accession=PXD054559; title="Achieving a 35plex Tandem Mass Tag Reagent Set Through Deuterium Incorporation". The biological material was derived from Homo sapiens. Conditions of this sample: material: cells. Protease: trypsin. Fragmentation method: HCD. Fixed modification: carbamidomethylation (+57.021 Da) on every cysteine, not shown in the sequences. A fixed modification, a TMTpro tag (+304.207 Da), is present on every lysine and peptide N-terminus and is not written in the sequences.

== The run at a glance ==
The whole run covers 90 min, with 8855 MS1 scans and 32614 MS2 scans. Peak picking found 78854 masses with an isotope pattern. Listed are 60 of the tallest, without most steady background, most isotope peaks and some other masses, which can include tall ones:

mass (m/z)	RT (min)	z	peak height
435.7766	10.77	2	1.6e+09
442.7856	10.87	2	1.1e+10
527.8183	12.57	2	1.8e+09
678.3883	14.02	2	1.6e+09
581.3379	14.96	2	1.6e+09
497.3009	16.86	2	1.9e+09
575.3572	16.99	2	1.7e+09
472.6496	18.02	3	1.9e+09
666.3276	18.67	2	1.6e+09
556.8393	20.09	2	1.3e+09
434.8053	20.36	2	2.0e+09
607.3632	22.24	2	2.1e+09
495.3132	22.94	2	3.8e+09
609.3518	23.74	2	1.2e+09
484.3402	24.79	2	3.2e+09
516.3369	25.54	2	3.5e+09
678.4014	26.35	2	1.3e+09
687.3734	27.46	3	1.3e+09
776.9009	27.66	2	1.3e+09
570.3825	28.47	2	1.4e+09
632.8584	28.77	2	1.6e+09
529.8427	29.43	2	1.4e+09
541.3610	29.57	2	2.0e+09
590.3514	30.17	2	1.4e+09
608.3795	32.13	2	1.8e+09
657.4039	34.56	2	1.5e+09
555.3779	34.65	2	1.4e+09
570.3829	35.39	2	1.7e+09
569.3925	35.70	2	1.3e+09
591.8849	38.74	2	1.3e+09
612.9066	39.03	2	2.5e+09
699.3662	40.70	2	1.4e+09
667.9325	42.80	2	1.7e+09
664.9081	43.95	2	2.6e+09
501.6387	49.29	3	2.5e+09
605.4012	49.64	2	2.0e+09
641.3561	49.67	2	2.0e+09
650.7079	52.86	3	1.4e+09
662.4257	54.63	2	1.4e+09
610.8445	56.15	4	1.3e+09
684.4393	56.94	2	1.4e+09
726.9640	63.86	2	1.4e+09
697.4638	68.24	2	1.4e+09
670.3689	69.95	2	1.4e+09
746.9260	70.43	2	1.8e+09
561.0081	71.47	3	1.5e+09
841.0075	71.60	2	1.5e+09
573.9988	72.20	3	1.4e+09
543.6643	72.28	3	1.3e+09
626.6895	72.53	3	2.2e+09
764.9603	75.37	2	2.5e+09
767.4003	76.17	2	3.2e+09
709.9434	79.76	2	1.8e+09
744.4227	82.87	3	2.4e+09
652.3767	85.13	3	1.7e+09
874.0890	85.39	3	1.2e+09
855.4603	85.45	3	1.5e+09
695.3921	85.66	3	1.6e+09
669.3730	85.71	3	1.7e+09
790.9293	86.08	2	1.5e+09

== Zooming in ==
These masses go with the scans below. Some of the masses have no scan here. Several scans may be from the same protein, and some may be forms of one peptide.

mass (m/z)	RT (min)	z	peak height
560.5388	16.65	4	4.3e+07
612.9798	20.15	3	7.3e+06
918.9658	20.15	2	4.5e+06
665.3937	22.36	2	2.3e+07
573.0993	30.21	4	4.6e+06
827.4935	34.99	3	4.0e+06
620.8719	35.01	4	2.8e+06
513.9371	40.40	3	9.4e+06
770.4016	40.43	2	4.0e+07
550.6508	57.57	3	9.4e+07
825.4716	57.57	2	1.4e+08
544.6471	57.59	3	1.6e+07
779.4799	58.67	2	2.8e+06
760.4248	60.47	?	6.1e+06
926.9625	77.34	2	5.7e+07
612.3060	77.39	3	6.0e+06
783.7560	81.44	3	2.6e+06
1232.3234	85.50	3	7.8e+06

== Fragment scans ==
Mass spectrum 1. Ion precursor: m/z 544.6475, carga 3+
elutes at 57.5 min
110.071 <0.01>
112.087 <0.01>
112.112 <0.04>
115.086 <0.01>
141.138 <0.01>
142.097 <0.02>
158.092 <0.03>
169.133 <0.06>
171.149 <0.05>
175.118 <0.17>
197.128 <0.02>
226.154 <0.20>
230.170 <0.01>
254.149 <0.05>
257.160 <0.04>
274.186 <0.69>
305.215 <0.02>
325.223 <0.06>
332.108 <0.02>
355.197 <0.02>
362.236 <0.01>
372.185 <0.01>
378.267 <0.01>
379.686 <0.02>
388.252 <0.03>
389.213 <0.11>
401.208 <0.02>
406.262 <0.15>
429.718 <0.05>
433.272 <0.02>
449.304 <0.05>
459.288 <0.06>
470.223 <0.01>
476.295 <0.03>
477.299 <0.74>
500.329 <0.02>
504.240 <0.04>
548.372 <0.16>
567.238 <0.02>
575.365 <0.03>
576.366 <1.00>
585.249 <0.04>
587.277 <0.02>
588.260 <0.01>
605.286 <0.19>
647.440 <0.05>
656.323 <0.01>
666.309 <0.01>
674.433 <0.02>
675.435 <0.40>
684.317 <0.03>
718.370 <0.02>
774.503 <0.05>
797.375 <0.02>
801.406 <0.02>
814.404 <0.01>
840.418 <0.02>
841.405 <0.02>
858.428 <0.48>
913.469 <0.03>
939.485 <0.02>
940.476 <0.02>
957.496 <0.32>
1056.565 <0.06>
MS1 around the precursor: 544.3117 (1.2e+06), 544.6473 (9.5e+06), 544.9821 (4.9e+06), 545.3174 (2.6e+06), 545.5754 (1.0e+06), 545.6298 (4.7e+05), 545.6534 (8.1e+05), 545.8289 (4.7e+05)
Marked peaks:
mz,ion
576.366,b3
477.299,b2
274.186,y2
858.428,y8
675.435,b4
957.496,y9
605.286,y5
175.118,y1
548.372,a3
406.262,b1
389.213,y3
1056.565,y10
169.133,internal-T(-h2o)I-CO
459.288,b2-H2O
774.503,b5
449.304,a2
254.149,internal-GT(-h2o)I
429.718,y8²⁺
647.440,a4
257.160,y2-NH3
504.240,y4
158.092,y1-NH3
332.108,internal-TDD
841.405,y8-NH3
355.197,internal-GT(-h2o)IT
939.485,y9-H2O
940.476,y9-NH3
840.418,y8-H2O
305.215,cleaved tag
801.406,y7
718.370,y6
197.128,internal-T(-h2o)I
587.277,y5-H2O
401.208,y7²⁺
378.267,a1
588.260,y5-NH3
112.087,imm. R-NH3
372.185,y3-NH3
Candidates, best first:
1) TAVVVGT(-h2o)ITDDVR: 90%
From: Large ribosomal subunit protein eL18 (RPL18, Q07020)

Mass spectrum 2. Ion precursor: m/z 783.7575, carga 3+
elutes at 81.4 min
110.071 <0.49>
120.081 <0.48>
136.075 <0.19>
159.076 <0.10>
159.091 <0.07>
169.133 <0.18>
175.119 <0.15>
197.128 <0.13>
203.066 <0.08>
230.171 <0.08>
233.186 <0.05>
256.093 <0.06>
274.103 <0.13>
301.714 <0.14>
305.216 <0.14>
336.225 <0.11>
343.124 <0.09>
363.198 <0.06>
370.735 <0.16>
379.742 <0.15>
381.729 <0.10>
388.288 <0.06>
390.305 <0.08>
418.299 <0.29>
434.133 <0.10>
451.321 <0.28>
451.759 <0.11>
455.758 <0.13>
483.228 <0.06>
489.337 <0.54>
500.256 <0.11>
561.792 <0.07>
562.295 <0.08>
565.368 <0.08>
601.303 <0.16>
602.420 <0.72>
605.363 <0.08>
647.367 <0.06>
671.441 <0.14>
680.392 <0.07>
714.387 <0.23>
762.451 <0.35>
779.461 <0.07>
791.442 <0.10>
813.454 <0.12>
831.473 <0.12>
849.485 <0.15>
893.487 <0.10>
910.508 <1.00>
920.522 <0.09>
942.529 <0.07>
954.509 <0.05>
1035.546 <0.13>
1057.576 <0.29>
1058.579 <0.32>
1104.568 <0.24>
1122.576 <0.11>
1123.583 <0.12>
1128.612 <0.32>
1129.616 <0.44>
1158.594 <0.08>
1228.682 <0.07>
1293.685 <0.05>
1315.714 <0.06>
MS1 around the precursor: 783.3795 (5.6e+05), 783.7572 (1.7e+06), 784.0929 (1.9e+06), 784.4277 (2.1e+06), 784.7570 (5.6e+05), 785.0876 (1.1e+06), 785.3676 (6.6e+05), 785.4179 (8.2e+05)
Marked peaks:
mz,ion
910.508,y8
602.420,b3
489.337,b2
110.071,imm. H
120.081,imm. F
1129.616,y10 isotope
762.451,b4
1128.612,y10
1058.579,y9 isotope
418.299,b1
1057.576,y9
1104.568,b8-H2O
714.387,y6
169.133,internal-PV-CO
601.303,y5
175.119,y1
849.485,b5
305.216,cleaved tag
455.758,y8²⁺
197.128,internal-PV
1035.546,b7
274.103,internal-SAD
813.454,y7
1123.583,b8 isotope
831.473,b5-H2O
1122.576,b8
500.256,y4
434.133,internal-CSAD
159.076,internal-SA
893.487,y8-NH3
920.522,b6
203.066,internal-DS
390.305,a1
363.198,y3
483.228,y4-NH3
256.093,internal-SAD-H2O
Candidates, best first:
1) LALCSADSVAFPVLTHSTR: 99%
From: GTPase-activating protein and VPS9 domain-containing protein 1 (GAPVD1, Q14C86)

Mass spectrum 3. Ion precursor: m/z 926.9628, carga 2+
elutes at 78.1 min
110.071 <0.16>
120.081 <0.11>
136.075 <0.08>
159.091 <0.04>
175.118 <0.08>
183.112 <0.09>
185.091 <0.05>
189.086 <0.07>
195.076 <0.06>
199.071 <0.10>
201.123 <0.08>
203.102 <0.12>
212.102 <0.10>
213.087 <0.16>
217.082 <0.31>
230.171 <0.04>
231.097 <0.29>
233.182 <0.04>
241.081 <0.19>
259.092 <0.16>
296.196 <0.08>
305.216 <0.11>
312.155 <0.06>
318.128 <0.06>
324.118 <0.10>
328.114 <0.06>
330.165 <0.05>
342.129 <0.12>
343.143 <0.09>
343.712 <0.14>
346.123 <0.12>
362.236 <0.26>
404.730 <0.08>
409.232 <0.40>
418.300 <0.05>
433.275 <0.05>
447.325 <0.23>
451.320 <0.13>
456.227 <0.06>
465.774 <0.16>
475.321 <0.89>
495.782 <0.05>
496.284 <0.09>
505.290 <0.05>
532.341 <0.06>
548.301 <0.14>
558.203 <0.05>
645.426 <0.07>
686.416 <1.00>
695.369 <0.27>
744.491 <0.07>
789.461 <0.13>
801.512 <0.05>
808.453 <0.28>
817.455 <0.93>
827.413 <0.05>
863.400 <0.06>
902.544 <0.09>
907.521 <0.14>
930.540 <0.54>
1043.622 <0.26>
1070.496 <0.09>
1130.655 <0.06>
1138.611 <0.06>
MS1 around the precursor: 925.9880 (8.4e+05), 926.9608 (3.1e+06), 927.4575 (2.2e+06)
Marked peaks:
mz,ion
686.416,b4
817.455,b5
475.321,b2
930.540,b6
217.082,y2-H2O
231.097,internal-ET
362.236,b1
1043.622,b7
447.325,a2
241.081,internal-EE-H2O
259.092,internal-EE
213.087,internal-ET-H2O
789.461,a5
346.123,internal-SEE
203.102,internal-ET-CO
305.216,cleaved tag
212.102,internal-PN
183.112,internal-LS-H2O
343.143,internal-PNM
902.544,a6
201.123,internal-LS
1130.655,b8
312.155,internal-LSE-H2O
456.227,internal-IPNM
318.128,y3-H2O
328.114,internal-SEE-H2O
330.165,internal-LSE
Candidates, best first:
1) GIPNMLLSEEETES: 99%
From: Multifunctional methyltransferase subunit TRM112-like protein (TRMT112, Q9UI30)

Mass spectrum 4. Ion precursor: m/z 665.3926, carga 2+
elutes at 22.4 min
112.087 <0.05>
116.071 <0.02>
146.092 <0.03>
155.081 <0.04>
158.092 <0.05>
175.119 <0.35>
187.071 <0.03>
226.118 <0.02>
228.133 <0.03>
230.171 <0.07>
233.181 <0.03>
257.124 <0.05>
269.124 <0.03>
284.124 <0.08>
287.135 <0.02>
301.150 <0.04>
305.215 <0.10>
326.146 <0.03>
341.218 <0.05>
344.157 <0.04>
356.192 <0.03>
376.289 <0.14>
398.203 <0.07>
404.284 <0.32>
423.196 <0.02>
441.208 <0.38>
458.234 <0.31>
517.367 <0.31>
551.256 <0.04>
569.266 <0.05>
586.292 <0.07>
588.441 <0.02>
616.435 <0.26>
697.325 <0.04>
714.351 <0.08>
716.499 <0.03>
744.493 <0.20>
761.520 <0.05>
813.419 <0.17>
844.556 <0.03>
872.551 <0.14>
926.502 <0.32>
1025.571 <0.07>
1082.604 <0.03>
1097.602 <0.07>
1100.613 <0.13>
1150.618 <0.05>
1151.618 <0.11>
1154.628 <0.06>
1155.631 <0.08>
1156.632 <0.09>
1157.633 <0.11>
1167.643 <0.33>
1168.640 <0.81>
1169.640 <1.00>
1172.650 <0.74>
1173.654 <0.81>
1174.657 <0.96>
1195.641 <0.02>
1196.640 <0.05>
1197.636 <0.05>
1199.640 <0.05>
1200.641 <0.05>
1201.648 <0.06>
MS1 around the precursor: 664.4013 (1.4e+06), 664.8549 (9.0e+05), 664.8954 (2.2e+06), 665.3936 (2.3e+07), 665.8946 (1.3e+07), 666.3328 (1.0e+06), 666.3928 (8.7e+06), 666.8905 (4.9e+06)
Marked peaks:
mz,ion
441.208,y4-NH3
175.119,y1
926.502,y8
404.284,b1
458.234,y4
517.367,b2
616.435,b3
744.493,b4
813.419,y7
376.289,a1
872.551,b5
305.215,cleaved tag
714.351,y6
284.124,internal-PGE
586.292,y5
158.092,y1-NH3
569.266,y5-NH3
341.218,internal-IVQ
112.087,imm. R-NH3
697.325,y6-NH3
344.157,y3-NH3
716.499,a4
356.192,internal-VQQ
844.556,a5
287.135,y2-NH3
588.441,a3
Candidates, best first:
1) VIVQQPGER: 99%
From: Unconventional myosin-Id (MYO1D, O94832)

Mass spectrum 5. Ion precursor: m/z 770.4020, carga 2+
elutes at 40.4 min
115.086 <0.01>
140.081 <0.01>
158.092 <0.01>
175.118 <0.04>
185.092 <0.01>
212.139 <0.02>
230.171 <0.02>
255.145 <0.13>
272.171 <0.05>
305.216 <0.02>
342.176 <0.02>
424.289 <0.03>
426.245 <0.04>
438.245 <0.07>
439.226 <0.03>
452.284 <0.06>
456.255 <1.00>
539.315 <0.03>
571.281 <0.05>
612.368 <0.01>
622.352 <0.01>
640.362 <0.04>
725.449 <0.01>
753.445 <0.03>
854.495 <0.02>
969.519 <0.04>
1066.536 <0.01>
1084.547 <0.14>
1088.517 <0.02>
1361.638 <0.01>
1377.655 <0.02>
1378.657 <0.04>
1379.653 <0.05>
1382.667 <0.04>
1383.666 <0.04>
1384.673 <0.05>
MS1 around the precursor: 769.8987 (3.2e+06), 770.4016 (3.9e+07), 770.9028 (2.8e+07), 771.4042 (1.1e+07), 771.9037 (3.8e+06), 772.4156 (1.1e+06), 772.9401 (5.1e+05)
Marked peaks:
mz,ion
456.255,y4
1084.547,b7
255.145,y2-NH3
438.245,y4-H2O
452.284,b1
272.171,y2
571.281,y5
969.519,b6
175.118,y1
640.362,b3
439.226,y4-NH3
753.445,b4
424.289,a1
539.315,b2
305.216,cleaved tag
342.176,y3-NH3
1088.517,y10
854.495,b5
622.352,b3-H2O
158.092,y1-NH3
725.449,a4
185.092,internal-PS
612.368,a3
1066.536,b7-H2O
Candidates, best first:
1) FSTLTDDPSPR: 99%
From: GTPase-activating protein and VPS9 domain-containing protein 1 (GAPVD1, Q14C86)

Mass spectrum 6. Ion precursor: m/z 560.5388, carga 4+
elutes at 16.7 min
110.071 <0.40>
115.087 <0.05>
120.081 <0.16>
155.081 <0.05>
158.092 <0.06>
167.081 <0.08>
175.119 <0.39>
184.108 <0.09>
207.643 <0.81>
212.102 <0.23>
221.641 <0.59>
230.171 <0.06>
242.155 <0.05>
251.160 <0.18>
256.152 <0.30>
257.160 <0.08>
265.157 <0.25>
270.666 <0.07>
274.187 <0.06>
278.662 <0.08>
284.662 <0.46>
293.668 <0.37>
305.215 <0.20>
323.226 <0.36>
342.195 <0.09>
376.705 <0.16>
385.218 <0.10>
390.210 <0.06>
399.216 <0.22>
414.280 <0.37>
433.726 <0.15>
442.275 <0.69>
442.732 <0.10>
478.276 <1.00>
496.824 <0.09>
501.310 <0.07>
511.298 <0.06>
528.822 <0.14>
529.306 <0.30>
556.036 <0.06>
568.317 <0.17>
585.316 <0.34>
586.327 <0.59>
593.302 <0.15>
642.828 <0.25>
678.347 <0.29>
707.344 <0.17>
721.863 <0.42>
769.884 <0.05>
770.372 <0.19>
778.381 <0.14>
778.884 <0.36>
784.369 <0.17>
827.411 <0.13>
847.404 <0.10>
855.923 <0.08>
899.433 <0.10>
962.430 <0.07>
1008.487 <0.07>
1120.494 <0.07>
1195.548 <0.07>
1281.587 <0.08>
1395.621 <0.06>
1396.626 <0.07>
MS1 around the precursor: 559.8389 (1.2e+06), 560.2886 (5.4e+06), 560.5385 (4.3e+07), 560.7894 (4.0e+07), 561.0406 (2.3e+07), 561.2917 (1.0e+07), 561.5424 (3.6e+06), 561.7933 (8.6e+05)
Marked peaks: no ion series assigned
Candidates, best first: not identified

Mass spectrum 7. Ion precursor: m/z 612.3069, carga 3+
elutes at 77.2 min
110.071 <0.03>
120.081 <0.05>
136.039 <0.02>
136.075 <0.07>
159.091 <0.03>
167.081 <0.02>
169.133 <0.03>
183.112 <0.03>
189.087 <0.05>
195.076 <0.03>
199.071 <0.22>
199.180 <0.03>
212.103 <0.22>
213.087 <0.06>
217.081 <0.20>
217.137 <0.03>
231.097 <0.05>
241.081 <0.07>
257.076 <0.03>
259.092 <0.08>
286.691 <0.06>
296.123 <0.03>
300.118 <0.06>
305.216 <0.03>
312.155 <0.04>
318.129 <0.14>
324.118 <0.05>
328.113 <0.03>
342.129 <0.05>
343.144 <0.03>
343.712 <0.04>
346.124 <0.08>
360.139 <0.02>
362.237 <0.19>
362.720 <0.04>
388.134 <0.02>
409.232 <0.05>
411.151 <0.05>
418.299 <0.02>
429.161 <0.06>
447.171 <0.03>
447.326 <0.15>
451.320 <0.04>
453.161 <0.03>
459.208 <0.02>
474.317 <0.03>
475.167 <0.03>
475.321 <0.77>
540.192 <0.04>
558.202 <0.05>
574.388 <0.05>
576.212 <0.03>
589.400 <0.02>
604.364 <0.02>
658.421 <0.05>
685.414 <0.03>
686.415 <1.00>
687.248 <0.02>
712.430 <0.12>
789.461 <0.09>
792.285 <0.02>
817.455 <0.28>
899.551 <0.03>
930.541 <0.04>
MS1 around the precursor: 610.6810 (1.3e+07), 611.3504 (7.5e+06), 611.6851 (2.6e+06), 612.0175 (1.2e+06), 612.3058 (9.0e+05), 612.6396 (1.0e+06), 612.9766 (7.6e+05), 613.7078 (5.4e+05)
Marked peaks:
mz,ion
686.415,b4
475.321,b2
817.455,b5
199.071,y2-H2O
212.103,internal-PN
217.081,y2
362.237,b1
447.326,a2
318.129,y3
789.461,a5
259.092,internal-EE
346.124,internal-SEE
241.081,internal-EE-H2O
429.161,y4-H2O
213.087,internal-ET-H2O
300.118,y3-H2O
658.421,a4
342.129,internal-EET-H2O
231.097,internal-ET
558.202,y5-H2O
930.541,b6
447.171,y4
328.113,internal-SEE-H2O
576.212,y5
475.167,internal-SEEE
305.216,cleaved tag
343.144,internal-PNM
459.208,internal-LSEE
687.248,y6-H2O
388.134,internal-EEE
360.139,internal-EET
792.285,y7
Candidates, best first:
1) GIPNMLLSEEETES(-h2o): 45%
2) GIPNMLLSEEETE(-h2o)S: 35%
3) GIPNMLLSEEET(-h2o)ES: 10%
From: Multifunctional methyltransferase subunit TRM112-like protein (TRMT112, Q9UI30)

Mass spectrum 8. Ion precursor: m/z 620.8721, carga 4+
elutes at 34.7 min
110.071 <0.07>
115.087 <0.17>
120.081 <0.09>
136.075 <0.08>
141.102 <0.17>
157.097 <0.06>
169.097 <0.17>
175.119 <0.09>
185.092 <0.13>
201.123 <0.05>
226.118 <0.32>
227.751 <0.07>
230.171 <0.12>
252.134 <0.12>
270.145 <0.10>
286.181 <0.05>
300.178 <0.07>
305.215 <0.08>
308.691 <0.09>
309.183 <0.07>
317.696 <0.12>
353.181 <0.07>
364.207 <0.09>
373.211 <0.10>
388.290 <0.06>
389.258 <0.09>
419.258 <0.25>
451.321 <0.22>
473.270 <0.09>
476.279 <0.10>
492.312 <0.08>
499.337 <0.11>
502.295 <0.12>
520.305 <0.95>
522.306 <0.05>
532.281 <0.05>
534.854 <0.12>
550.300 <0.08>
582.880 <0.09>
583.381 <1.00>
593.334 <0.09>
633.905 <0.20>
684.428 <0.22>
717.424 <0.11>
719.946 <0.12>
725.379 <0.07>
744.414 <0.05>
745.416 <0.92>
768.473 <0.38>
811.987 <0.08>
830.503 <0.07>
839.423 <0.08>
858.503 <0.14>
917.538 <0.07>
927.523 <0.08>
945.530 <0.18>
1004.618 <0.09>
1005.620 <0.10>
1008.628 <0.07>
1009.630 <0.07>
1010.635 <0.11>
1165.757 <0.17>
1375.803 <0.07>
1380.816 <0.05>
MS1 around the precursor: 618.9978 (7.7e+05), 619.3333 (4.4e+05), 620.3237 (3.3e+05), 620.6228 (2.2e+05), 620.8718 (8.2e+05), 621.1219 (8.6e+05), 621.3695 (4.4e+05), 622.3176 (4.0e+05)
Marked peaks:
mz,ion
583.381,y5²⁺
520.305,b2
745.416,b4
768.473,y9²⁺
226.118,internal-PQ
419.258,b1
684.428,y7²⁺
451.321,y1
633.905,y6²⁺
945.530,b6
141.102,internal-PA-CO
169.097,internal-PA
1165.757,y5
858.503,b5
185.092,internal-SP
534.854,y4²⁺
252.134,internal-PAT-H2O
719.946,y8²⁺
502.295,b2-H2O
717.424,a4
499.337,y3²⁺
270.145,internal-PAT
389.258,y5³⁺
305.215,cleaved tag
927.523,b6-H2O
492.312,a2
811.987,y10²⁺
830.503,a5
917.538,a6
157.097,internal-SP-CO
201.123,internal-LS
Candidates, best first:
1) NTPQLSPATTPANKK: 99%
From: GTPase-activating protein and VPS9 domain-containing protein 1 (GAPVD1, Q14C86)

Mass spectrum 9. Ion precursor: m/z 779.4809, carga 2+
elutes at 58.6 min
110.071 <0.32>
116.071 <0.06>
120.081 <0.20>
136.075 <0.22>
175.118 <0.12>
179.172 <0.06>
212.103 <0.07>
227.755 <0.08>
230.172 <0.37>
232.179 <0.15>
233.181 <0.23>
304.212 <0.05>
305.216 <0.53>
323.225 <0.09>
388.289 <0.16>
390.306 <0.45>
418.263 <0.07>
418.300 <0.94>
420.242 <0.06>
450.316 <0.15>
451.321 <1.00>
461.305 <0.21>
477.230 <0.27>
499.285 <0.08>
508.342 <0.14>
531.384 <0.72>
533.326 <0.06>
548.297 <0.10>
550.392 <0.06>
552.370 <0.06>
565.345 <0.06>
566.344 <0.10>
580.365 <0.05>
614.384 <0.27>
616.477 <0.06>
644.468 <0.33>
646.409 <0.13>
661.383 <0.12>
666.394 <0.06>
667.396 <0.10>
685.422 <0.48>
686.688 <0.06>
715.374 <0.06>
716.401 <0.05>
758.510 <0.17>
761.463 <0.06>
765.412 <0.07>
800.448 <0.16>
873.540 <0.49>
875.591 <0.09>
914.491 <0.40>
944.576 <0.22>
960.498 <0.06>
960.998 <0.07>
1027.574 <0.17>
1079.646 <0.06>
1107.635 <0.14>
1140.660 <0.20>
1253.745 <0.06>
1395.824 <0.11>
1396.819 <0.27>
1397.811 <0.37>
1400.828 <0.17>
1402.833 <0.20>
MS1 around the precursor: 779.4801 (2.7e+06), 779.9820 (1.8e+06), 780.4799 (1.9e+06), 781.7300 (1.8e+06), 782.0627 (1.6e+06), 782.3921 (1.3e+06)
Marked peaks:
mz,ion
451.321,y1
418.300,b1
531.384,b2
305.216,cleaved tag
873.540,b5
685.422,y3
390.306,a1
914.491,y5
644.468,b3
614.384,y2
136.075,imm. Y
944.576,b6
1140.660,y7
1027.574,y6
758.510,b4
800.448,y4
1107.635,b7
1079.646,a7
616.477,a3
Candidates, best first:
1) ILINDAYK: 99%
From: Mitochondrial inner membrane m-AAA protease component AFG3L2 (AFG3L2, Q9Y4W6)

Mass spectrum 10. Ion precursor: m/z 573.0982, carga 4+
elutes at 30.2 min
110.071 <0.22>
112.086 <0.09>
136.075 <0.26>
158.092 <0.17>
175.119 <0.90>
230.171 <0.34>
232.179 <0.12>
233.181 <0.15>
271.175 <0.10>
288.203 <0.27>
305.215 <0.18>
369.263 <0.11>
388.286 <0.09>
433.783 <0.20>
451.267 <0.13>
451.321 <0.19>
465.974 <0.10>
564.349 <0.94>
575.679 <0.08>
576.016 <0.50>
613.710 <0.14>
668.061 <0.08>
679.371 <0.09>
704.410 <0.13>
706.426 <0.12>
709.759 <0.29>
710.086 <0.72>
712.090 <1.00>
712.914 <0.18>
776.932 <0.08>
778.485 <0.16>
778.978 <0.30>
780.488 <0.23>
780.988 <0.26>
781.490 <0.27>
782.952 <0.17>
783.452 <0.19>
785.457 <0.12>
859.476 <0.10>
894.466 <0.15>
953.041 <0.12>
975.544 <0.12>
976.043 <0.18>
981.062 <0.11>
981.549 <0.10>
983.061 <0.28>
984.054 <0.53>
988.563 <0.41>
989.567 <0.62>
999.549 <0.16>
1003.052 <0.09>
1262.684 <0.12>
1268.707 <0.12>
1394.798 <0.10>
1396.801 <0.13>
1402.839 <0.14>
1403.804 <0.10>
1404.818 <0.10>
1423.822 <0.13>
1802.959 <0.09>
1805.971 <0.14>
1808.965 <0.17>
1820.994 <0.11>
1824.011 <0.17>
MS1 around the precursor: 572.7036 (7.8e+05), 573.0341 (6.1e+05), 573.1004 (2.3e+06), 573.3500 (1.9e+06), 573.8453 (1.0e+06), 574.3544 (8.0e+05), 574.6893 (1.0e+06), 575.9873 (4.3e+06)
Marked peaks:
mz,ion
564.349,y4
175.119,y1
576.016,b7³⁺
288.203,y2
136.075,imm. Y
433.783,b2²⁺
305.215,cleaved tag
158.092,y1-NH3
894.466,y7
613.710,b8³⁺
451.267,y3
1423.822,y9
369.263,b1²⁺
271.175,y2-NH3
465.974,b4³⁺
112.086,imm. R-NH3
679.371,y5
776.932,y10²⁺
668.061,b9³⁺
Candidates, best first:
1) KEPKSQDIYLR: 99%
From: Large ribosomal subunit protein eL18 (RPL18, Q07020)

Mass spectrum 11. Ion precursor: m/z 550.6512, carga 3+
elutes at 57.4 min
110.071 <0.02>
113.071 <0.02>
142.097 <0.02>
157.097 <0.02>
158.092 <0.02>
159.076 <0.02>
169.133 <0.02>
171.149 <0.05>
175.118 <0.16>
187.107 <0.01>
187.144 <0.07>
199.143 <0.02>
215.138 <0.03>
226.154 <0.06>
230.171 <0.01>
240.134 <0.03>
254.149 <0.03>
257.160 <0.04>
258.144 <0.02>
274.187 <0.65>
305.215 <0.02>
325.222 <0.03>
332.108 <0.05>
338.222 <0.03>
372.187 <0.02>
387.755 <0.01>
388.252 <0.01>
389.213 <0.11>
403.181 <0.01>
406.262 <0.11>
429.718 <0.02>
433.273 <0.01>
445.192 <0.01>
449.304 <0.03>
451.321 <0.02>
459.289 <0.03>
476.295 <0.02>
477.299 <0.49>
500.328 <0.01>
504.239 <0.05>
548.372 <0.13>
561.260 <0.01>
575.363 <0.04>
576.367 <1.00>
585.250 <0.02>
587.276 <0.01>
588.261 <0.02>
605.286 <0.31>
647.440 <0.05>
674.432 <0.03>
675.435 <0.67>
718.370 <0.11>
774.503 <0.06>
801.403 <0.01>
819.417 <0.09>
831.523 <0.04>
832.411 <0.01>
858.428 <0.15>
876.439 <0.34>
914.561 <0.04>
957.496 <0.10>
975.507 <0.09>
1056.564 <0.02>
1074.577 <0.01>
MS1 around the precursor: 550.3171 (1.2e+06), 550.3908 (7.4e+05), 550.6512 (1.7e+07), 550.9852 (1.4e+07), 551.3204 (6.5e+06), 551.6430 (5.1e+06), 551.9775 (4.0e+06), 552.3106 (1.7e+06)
Relative to scan 1, the neutral mass is about 18.01 Da heavier. Shared peaks include scan 1's b4, b5, y1, y2, y3, y4, y5 and y6. Moved by the same mass: scan 1's y7 to 819.417, y8 to 876.439, y9 to 975.507, y10 to 1074.577.
Marked peaks:
mz,ion
576.367,b3
675.435,b4
274.187,y2
477.299,b2
876.439,y8
605.286,y5
175.118,y1
858.428,y8-H2O
548.372,a3
389.213,y3
718.370,y6
406.262,b1
957.496,y9-H2O
975.507,y9
819.417,y7
187.144,internal-TI-CO
774.503,b5
504.239,y4
332.108,internal-TDD
647.440,a4
171.149,internal-VV-CO
914.561,b7-H2O
831.523,b6
257.160,y2-NH3
240.134,internal-VGT-H2O
449.304,a2
215.138,internal-TI
459.289,b2-H2O
158.092,y1-NH3
157.097,internal-VG
429.718,y8-H2O²⁺
199.143,internal-VV
159.076,internal-GT
305.215,cleaved tag
588.261,y5-NH3
1056.564,y10-H2O
372.187,y3-NH3
258.144,internal-VGT
445.192,internal-ITDD
587.276,y5-H2O
1074.577,y10
801.403,y7-H2O
Candidates, best first:
1) TAVVVGTITDDVR: 99%
From: Large ribosomal subunit protein eL18 (RPL18, Q07020)

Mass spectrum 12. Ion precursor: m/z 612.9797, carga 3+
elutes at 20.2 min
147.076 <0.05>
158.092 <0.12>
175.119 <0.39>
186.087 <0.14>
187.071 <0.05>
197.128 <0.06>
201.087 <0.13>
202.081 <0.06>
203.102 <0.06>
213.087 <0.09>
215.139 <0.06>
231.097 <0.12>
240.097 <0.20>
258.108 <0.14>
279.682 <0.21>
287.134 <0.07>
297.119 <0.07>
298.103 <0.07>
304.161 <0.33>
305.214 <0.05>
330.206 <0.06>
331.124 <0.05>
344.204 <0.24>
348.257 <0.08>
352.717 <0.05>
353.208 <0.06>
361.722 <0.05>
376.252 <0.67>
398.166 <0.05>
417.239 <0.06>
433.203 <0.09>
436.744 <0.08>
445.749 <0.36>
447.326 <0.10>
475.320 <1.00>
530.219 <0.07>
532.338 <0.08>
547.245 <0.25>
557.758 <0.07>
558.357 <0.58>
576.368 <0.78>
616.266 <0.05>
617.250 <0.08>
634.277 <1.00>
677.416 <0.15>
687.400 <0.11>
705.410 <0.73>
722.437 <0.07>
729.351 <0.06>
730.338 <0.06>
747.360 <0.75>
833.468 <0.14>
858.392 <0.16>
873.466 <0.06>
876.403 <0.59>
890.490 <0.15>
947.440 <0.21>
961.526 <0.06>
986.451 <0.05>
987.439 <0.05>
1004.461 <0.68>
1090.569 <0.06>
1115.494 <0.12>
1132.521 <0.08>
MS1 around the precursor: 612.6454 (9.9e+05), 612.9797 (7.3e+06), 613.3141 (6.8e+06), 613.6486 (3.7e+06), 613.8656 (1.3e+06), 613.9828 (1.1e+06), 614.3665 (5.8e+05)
Marked peaks:
mz,ion
634.277,y5
475.320,b2
576.368,b3
747.360,y6
705.410,b4
1004.461,y9
376.252,b1
876.403,y7
558.357,b3-H2O
175.119,y1
304.161,y2
547.245,y4
947.440,y8
240.097,internal-EQ-H2O
858.392,y7-H2O
677.416,a4
890.490,b6
833.468,b5
186.087,internal-QG
258.108,internal-EQ
201.087,internal-AE
158.092,y1-NH3
1115.494,y10-NH3
231.097,internal-TE
687.400,b4-H2O
447.326,a2
213.087,internal-TE-H2O
433.203,y3
348.257,a1
617.250,y5-NH3
1132.521,y10
287.134,y2-NH3
530.219,y4-NH3
557.758,y10-H2O²⁺
1090.569,b8
961.526,b7
730.338,y6-NH3
873.466,b6-NH3
202.081,internal-SN
203.102,internal-TE-CO
729.351,y6-H2O
987.439,y9-NH3
986.451,y9-H2O
305.214,cleaved tag
616.266,y5-H2O
331.124,internal-SNE
Candidates, best first:
1) AVTEQGAELSNEER: 99%
From: 14-3-3 protein theta (YWHAQ, P27348)

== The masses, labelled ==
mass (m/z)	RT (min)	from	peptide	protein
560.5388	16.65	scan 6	unassigned	-
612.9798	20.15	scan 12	AVTEQGAELSNEER	YWHAQ
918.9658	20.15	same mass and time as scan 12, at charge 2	AVTEQGAELSNEER	YWHAQ
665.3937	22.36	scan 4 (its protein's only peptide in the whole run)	VIVQQPGER	MYO1D (rests on one peptide)
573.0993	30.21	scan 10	KEPKSQDIYLR	RPL18
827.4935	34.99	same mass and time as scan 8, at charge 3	NTPQLSPATTPANKK	GAPVD1
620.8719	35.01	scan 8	NTPQLSPATTPANKK	GAPVD1
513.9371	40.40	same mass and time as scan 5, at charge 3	FSTLTDDPSPR	GAPVD1
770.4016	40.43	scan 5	FSTLTDDPSPR	GAPVD1
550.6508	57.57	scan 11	TAVVVGTITDDVR	RPL18
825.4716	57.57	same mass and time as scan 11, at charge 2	TAVVVGTITDDVR	RPL18
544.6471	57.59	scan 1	TAVVVGT(-h2o)ITDDVR	RPL18
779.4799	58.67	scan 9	ILINDAYK	AFG3L2
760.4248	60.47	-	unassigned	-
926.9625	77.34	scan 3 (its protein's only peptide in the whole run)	GIPNMLLSEEETES	TRMT112 (rests on one peptide)
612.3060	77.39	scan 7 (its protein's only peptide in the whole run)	GIPNMLLSEEETES(-h2o) (site uncertain)	TRMT112 (rests on one peptide)
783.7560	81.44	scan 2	LALCSADSVAFPVLTHSTR	GAPVD1
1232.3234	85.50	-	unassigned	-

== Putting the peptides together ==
- Scans 1, 10 and 11: 2 peptides of Large ribosomal subunit protein eL18 (RPL18, Q07020). These scans cover residues 16-26 and 79-91 of its 188 residues.
- Scans 2, 5 and 8: 3 peptides of GTPase-activating protein and VPS9 domain-containing protein 1 (GAPVD1, Q14C86). These scans cover residues 461-475, 1011-1021 and 1126-1144 of its 1478 residues.